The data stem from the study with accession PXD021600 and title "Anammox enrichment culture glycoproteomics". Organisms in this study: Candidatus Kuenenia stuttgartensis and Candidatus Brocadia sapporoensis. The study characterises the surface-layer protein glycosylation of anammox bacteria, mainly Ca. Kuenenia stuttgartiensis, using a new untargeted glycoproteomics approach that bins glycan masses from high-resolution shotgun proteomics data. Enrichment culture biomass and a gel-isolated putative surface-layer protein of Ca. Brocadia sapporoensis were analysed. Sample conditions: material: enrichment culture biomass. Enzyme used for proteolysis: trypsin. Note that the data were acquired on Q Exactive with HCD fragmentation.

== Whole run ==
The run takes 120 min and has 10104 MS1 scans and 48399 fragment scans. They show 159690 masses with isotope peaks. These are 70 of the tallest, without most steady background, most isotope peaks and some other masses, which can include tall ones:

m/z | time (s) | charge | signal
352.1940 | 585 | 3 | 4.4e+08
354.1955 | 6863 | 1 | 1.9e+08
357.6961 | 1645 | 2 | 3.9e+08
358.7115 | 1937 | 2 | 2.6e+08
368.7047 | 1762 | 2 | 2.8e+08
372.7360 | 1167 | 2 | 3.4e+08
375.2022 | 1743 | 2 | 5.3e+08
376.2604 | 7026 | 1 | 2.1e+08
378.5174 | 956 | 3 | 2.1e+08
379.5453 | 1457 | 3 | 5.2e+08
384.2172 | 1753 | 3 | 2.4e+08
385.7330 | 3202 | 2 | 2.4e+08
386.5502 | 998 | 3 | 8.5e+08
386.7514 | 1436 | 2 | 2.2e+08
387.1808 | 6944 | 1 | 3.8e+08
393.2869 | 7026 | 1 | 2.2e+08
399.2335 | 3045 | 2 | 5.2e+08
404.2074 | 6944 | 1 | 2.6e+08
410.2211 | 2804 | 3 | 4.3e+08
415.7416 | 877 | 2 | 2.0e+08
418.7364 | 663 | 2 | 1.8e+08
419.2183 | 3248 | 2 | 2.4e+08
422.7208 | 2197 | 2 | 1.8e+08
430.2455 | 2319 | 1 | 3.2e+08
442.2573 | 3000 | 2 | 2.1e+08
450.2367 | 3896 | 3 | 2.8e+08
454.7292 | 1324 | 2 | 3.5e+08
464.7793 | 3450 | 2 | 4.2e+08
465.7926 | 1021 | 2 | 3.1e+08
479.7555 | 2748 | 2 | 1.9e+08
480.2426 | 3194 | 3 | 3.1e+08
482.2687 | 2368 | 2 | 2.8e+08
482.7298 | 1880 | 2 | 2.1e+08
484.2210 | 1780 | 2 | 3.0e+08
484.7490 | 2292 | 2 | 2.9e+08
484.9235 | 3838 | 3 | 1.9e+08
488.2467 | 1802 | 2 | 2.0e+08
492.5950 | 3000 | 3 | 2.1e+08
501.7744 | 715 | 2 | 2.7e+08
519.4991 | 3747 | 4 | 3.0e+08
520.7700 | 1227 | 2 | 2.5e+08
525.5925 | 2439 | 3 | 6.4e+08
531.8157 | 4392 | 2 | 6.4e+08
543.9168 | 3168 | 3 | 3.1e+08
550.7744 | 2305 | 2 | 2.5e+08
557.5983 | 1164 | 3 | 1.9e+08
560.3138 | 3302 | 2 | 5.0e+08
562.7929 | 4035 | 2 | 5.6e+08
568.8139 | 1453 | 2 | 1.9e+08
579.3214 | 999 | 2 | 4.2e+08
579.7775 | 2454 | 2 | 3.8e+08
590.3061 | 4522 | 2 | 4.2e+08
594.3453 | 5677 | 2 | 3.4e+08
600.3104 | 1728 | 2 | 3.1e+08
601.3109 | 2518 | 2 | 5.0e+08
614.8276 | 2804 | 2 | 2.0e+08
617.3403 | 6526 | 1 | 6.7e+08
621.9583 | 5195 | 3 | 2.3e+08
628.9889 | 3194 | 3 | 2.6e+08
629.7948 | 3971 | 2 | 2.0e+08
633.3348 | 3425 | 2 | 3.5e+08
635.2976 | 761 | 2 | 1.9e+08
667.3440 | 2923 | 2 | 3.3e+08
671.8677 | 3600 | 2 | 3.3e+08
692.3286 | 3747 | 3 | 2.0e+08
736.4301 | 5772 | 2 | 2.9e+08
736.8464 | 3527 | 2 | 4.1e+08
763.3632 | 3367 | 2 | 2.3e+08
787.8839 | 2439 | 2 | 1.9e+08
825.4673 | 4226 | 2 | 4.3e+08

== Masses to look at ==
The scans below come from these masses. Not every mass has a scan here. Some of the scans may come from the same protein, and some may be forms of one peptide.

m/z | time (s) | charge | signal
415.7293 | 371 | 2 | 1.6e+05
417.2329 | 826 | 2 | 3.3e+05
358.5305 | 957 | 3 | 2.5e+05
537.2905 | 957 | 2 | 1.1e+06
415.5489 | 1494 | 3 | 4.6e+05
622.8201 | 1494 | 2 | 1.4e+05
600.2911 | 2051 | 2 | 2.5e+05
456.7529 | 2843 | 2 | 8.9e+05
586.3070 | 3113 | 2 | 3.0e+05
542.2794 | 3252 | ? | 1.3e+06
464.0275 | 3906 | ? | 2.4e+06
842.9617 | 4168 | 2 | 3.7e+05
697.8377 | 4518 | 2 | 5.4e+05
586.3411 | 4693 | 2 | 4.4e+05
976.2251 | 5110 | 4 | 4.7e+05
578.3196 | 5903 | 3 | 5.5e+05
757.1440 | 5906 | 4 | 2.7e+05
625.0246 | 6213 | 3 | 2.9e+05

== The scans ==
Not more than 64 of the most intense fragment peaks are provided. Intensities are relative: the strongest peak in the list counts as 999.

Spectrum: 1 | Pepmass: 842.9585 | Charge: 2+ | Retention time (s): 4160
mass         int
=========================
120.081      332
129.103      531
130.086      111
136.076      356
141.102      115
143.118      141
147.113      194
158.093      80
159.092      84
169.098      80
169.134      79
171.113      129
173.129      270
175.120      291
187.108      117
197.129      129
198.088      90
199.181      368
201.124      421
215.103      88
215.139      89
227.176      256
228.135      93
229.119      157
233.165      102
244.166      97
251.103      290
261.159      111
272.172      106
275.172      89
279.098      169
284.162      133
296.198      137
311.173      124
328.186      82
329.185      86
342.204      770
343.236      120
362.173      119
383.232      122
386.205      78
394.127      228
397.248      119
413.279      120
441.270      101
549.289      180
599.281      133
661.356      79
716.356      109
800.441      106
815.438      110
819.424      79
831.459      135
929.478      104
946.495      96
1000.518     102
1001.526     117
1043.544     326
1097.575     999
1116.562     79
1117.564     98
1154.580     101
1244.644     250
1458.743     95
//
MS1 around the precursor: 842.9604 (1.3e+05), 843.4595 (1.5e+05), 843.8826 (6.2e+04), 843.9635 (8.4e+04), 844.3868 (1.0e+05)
Best candidate: IIDVFPAEQQQQIR (confident)
Interpreted peaks:
imm. F 120.081
y_1-NH3 158.093
y_1 175.120
a_2 199.181
b_2 227.176
int(IDV) 328.186
b_3 342.204
int(DVF) 362.173
a_4 413.279
b_4 441.270
y_9++ 549.289
y_6 800.441
y_7 929.478
y_8 1000.518
y_8 13C 1001.526
y_9 1097.575
y_10 1244.644
y_12 1458.743

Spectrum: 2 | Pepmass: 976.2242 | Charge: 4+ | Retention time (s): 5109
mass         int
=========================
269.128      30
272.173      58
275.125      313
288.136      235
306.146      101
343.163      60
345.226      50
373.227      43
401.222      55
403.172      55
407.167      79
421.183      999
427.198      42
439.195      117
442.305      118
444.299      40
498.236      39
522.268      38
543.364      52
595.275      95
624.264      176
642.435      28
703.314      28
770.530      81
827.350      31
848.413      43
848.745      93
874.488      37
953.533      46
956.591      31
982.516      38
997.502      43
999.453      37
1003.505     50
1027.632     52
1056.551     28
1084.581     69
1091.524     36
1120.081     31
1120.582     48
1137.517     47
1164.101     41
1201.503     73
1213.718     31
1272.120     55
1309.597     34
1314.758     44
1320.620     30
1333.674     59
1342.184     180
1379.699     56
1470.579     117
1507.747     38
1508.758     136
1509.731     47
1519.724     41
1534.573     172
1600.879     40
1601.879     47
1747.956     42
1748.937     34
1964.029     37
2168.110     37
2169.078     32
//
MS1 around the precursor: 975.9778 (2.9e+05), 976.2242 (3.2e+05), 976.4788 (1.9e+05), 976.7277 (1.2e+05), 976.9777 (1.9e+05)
Best candidate: no confident match

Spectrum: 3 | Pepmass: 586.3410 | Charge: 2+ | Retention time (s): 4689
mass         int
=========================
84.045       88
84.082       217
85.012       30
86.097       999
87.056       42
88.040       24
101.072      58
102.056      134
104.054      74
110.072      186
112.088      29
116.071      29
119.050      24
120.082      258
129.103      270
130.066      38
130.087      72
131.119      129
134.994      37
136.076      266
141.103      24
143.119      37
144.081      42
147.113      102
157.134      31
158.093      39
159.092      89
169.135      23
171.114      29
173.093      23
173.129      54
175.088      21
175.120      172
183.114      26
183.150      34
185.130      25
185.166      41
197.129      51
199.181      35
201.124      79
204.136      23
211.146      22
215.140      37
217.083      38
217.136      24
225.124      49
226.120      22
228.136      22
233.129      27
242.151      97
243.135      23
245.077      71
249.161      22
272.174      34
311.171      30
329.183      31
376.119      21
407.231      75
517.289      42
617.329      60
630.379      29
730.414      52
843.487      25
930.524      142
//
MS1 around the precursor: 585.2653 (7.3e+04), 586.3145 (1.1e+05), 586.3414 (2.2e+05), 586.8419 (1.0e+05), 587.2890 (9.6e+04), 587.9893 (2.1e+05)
Best candidate: LQSLLAELER (confident)
Interpreted peaks:
imm. E-H2O 84.045
imm. L/I 86.097
imm. Q 101.072
imm. E 102.056
imm. R-NH3 112.088
y_1-NH3 158.093
y_1 175.120
b_2-NH3 225.124
b_2 242.151
b_3-H2O 311.171
b_3 329.183
y_5 617.329
y_6 730.414
y_7 843.487
y_8 930.524

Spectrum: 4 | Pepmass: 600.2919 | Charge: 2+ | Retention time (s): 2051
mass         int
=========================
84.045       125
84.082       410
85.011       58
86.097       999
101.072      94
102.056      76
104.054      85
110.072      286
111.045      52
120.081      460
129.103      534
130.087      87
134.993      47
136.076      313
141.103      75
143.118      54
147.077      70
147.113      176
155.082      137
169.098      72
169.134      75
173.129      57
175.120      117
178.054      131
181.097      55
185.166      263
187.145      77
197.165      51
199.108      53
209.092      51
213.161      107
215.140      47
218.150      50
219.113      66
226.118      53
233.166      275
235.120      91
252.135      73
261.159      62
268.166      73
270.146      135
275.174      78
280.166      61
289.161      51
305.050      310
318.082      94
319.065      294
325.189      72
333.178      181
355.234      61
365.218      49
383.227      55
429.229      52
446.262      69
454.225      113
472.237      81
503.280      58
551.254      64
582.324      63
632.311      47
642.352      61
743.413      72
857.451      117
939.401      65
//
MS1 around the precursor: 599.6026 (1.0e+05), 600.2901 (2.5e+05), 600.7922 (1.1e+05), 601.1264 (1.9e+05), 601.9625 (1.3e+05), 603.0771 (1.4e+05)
Best candidate: unassigned

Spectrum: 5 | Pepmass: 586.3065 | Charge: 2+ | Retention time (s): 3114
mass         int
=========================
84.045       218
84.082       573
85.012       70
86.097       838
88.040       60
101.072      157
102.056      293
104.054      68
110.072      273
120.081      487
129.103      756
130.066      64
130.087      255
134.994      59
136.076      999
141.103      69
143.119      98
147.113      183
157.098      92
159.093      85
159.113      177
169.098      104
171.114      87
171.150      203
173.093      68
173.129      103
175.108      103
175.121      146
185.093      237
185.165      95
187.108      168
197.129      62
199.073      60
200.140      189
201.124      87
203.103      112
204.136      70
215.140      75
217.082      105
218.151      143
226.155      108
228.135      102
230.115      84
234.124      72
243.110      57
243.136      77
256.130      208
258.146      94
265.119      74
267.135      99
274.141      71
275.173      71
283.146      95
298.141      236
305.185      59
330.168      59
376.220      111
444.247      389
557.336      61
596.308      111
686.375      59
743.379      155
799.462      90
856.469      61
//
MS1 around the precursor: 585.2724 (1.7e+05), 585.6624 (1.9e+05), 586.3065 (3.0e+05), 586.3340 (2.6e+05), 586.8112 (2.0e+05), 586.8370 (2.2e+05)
Best candidate: VSELFGYTQK (confident)
Interpreted peaks:
imm. E-H2O 84.045
imm. K-NH3 84.082
imm. L/I 86.097
imm. Q 101.072
imm. E 102.056
imm. F 120.081
y_1-H2O 129.103
y_1-NH3 130.087
imm. Y 136.076
y_1 147.113
a_2 159.113
b_2-H2O 169.098
b_2 187.108
y_2-NH3 258.146
y_2 275.173
b_3-H2O 298.141
int(SEL) 330.168
y_3 376.220
y_5 596.308
y_6 743.379
y_7 856.469

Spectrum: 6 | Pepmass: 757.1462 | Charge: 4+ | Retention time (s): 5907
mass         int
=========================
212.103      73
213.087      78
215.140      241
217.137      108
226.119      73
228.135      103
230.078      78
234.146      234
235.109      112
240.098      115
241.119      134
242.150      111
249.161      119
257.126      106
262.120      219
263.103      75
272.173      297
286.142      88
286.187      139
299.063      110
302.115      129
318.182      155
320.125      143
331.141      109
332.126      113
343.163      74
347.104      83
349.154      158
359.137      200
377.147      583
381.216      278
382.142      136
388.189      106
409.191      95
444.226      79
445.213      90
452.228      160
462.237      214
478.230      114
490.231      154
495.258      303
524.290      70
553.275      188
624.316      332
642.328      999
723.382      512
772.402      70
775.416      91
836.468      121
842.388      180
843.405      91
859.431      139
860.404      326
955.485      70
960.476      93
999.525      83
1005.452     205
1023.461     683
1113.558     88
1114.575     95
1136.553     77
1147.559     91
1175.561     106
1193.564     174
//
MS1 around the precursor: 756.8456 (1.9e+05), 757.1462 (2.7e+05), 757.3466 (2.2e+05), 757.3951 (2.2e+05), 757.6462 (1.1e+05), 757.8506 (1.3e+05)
Best candidate: TLQQIFTEHNLTEKDINYIVATGYGR with an M+1 precursor (probable)
Interpreted peaks:
b_2 215.140
y_4 452.228
y_5 553.275
y_6 624.316
y_7 723.382
y_8 836.468
y_17-NH3++ 955.485
y_9 999.525

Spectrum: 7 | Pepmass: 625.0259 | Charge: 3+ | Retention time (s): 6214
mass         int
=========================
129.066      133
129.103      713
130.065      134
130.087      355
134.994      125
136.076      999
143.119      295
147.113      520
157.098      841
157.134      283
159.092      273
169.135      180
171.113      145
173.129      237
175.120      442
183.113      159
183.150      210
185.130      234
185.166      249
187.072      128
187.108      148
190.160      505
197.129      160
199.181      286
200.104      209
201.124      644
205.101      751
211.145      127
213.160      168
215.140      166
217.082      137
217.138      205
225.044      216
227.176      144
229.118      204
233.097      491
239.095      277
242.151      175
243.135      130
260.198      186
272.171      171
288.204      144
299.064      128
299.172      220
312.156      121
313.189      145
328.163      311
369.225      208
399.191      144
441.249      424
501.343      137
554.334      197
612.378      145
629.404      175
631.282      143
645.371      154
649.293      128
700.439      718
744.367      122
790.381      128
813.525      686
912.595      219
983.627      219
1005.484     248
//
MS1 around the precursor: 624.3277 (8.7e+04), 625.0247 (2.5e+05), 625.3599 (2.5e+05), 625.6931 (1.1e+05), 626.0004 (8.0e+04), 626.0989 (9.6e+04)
Best candidate: TMLSESLQAVIAQQLIK (confident)
Interpreted peaks:
y_1-H2O 129.103
y_1-NH3 130.087
y_1 147.113
a_2 205.101
b_2 233.097
y_2 260.198
int(QAV) 299.172
int(LQA) 313.189
int(AQQ) 328.163
int(IAQQ) 441.249
y_4 501.343
y_5-NH3 612.378
y_5 629.404
b_6-H2O 631.282
b_6 649.293
y_6 700.439
b_7-H2O 744.367
y_7 813.525
y_8 912.595
y_9 983.627

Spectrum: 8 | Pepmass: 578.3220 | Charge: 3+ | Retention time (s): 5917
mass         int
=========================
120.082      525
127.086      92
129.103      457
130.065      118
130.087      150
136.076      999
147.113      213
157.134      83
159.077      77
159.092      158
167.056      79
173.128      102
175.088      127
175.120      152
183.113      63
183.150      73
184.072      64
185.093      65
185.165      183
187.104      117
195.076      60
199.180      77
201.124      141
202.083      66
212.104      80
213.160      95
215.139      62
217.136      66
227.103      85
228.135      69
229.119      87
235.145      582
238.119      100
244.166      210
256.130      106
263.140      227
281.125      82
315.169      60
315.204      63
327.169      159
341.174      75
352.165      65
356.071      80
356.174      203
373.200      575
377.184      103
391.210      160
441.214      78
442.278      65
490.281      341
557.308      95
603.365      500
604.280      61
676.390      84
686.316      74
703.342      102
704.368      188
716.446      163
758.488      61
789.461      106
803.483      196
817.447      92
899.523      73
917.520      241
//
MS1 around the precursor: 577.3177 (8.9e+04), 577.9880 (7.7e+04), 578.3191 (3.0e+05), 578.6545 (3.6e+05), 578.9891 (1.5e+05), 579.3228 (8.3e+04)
Best candidate: TRVEAFLEQLMVAPK with an M+1 precursor (likely)
Interpreted peaks:
imm. F 120.082
y_1-H2O 129.103
y_1-NH3 130.087
y_1 147.113
y_2 244.166
y_3 315.204
b_5 557.308
b_6 704.368

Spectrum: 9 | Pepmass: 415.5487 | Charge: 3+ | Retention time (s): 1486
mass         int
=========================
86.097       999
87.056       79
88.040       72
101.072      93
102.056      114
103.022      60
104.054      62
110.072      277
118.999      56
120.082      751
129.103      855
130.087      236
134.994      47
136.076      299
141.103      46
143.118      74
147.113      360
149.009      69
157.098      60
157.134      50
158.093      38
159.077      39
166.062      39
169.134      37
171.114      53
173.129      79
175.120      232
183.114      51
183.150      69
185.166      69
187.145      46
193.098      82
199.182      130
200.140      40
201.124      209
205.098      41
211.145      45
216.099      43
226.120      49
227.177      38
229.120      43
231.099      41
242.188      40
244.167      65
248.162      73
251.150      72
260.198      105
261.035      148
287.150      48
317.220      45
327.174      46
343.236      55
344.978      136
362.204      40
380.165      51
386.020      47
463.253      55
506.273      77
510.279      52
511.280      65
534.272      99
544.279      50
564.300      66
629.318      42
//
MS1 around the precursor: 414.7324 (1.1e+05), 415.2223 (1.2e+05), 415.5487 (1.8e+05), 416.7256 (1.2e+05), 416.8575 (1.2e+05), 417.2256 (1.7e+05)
Best candidate: FRETFTTNTK (confident)
Interpreted peaks:
imm. N 87.056
imm. E 102.056
imm. F 120.082
y_1-H2O 129.103
y_1-NH3 130.087
y_1 147.113
y_2 248.162
b_2-NH3 287.150
y_3 362.204
y_4 463.253
a_4 506.273
b_4 534.272
y_5 564.300

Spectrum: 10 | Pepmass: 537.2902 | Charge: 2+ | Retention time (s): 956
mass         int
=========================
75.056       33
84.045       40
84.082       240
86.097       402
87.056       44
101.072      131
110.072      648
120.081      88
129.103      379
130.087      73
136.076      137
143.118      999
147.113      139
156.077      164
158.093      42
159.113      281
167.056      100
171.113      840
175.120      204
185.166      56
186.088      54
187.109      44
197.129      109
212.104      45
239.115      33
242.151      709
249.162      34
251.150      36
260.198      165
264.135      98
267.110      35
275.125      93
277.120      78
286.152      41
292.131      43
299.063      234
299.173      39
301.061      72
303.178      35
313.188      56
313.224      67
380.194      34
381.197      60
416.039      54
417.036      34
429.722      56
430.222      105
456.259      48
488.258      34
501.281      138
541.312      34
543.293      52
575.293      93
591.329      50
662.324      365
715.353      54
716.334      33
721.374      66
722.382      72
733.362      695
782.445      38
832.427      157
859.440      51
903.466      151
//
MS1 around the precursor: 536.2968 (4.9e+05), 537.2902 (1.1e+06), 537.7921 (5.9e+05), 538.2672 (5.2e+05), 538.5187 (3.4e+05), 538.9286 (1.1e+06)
Best candidate: GIAVASSNAQR (confident)
Interpreted peaks:
imm. Q-NH3 84.045
imm. L/I 86.097
imm. N 87.056
imm. Q 101.072
a_2 143.118
y_1-NH3 158.093
b_2 171.113
y_1 175.120
int(NA) 186.088
b_3 242.151
y_2-NH3 286.152
y_2 303.178
y_4 488.258
y_5 575.293
y_6 662.324
y_7-H2O 715.353
y_7-NH3 716.334
y_7 733.362
y_8 832.427
y_9 903.466

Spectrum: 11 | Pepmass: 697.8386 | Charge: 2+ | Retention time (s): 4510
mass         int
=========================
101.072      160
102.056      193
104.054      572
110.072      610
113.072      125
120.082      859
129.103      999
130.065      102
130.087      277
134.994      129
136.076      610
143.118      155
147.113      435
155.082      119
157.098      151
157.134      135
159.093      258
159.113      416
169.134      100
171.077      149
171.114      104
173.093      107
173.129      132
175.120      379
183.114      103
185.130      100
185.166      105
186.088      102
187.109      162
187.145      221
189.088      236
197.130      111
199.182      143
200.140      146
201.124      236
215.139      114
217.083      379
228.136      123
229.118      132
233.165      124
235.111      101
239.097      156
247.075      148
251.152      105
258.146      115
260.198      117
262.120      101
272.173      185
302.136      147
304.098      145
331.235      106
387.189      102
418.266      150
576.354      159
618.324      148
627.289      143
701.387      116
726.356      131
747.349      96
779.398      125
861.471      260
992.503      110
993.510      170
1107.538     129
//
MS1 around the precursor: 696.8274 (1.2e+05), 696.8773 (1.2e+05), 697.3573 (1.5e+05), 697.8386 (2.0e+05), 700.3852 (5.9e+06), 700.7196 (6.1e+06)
Best candidate: VGMDMSQDLSALK (confident)
Interpreted peaks:
imm. Q 101.072
imm. M 104.054
a_2 129.103
y_1-NH3 130.087
y_1 147.113
b_2 157.098
y_2 260.198
int(GMD) 304.098
y_3 331.235
int(DLSA) 387.189
y_4 418.266
y_8 861.471
y_9 992.503
y_10 1107.538

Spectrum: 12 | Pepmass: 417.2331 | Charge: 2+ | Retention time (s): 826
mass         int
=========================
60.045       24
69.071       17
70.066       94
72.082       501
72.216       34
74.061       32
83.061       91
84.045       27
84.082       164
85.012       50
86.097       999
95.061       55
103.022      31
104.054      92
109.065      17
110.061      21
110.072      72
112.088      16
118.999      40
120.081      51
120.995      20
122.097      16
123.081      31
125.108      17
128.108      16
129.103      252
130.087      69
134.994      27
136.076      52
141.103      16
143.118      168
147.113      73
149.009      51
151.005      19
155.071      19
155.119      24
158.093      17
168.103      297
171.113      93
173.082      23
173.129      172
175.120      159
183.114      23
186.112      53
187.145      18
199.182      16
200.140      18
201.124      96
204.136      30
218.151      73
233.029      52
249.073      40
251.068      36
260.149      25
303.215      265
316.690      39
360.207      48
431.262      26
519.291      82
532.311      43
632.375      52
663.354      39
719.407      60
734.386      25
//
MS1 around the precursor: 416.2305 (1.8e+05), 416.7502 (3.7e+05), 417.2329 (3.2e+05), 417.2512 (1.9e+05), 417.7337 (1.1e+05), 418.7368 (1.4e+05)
Best candidate: VAMTGGVAK (confident)
Interpreted peaks:
imm. V 72.082
imm. T 74.061
imm. K-NH3 84.082
imm. M 104.054
y_1-H2O 129.103
y_1-NH3 130.087
a_2 143.118
y_1 147.113
b_2 171.113
y_2-H2O 200.140
y_2-NH3 201.124
y_2 218.151
y_5 431.262
y_6 532.311
y_7 663.354
y_8 734.386

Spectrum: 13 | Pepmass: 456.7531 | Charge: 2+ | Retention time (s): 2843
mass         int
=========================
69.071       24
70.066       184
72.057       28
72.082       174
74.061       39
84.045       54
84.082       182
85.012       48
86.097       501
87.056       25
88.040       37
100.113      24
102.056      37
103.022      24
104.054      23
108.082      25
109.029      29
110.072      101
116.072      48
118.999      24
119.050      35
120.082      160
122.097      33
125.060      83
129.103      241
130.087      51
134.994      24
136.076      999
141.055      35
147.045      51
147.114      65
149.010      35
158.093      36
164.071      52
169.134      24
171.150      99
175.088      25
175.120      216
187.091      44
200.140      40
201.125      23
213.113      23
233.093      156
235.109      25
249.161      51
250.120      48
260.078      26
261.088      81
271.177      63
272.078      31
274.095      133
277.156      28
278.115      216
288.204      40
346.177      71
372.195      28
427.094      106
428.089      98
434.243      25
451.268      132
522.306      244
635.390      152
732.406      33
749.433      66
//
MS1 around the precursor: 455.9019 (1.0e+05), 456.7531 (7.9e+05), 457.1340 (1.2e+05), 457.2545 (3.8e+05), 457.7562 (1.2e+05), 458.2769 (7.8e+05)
Best candidate: YNIAYIR (confident)
Interpreted peaks:
imm. L/I 86.097
imm. N 87.056
imm. Y 136.076
y_1-NH3 158.093
y_1 175.120
int(AY) 235.109
int(YI-CO) 249.161
a_2 250.120
b_2-NH3 261.088
y_2-NH3 271.177
int(YI) 277.156
b_2 278.115
y_2 288.204
y_3-NH3 434.243
y_3 451.268
y_4 522.306
y_5 635.390
y_6-NH3 732.406
y_6 749.433

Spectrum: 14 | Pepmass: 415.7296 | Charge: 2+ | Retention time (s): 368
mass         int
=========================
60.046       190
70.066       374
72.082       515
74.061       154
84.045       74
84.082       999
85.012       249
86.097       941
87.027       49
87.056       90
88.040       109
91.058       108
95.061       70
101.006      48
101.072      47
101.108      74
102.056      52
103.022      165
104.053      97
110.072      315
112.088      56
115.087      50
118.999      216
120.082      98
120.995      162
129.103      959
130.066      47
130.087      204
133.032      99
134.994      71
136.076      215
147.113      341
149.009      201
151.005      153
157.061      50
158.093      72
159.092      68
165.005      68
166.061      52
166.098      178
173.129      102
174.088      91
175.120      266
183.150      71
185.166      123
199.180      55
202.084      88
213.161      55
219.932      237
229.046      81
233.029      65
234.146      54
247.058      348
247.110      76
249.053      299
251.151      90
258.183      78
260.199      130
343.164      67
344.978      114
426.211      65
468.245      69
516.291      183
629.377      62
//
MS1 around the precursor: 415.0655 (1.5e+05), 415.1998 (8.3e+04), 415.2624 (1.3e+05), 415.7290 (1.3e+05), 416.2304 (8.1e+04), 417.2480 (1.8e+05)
Best candidate: NSLVNQR (likely)
Interpreted peaks:
imm. S 60.046
imm. V 72.082
imm. Q-NH3 84.045
imm. L/I 86.097
a_1 87.056
imm. Q 101.072
imm. R-NH3 112.088
y_1-NH3 158.093
a_2 174.088
y_1 175.120
b_2 202.084
y_4 516.291
y_5 629.377

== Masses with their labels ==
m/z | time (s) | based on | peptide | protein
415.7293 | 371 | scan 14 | NSLVNQR (uncertain) | pilT, if the peptide is right
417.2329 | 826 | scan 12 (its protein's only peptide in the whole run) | VAMTGGVAK | Benzoyl-CoA reductase subunit BadG (Q1Q1I6) (rests on one peptide)
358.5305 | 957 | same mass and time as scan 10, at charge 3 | GIAVASSNAQR | histidine kinase (A0A6G7GKG3)
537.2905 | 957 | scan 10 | GIAVASSNAQR | histidine kinase (A0A6G7GKG3)
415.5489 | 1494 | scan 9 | FRETFTTNTK | histidine kinase (A0A6G7GKG3)
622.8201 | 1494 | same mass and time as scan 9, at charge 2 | FRETFTTNTK | histidine kinase (A0A6G7GKG3)
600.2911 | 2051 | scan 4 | unlabelled | -
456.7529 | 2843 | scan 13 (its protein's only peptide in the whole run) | YNIAYIR | DUF2283 domain-containing protein (Q1PV16) (rests on one peptide)
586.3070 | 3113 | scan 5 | VSELFGYTQK | histidine kinase (A0A6G7GKG3)
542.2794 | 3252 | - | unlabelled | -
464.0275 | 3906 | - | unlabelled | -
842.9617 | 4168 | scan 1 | IIDVFPAEQQQQIR | pilT
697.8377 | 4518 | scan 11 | VGMDMSQDLSALK | histidine kinase (A0A6G7GKG3)
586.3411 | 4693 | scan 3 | LQSLLAELER | histidine kinase (A0A6G7GKG3)
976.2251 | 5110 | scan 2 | unlabelled | -
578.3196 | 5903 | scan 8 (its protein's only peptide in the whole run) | TRVEAFLEQLMVAPK with an M+1 precursor (uncertain) | Benzoyl-CoA reductase subunit BadG (Q1Q1I6), if the peptide is right (rests on one peptide)
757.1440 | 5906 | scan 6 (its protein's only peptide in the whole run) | TLQQIFTEHNLTEKDINYIVATGYGR with an M+1 precursor | Benzoyl-CoA reductase subunit BadG (Q1Q1I6) (rests on one peptide)
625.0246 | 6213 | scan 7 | TMLSESLQAVIAQQLIK | pilT

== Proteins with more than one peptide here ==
- Scans 1 and 7: 2 peptides of Strongly similar to twiching motility protein PilT (pilT, Q1PX82, Kuenenia stuttgartiensis). These scans cover residues 240-270 of its 349 residues. Scan 14 may belong here too.
- Scans 3, 5, 9, 10 and 11: 5 peptides of histidine kinase (KsCSTR_04300, A0A6G7GKG3, Kuenenia stuttgartiensis). These scans cover residues 112-145, 451-460 and 554-563 of its 815 residues.
- Scans 6 and 12: 2 peptides of Benzoyl-CoA reductase subunit BadG (KsCSTR_15220, Q1Q1I6, Kuenenia stuttgartiensis). These scans cover residues 43-68 and 211-219 of its 639 residues. Scan 8 may belong here too.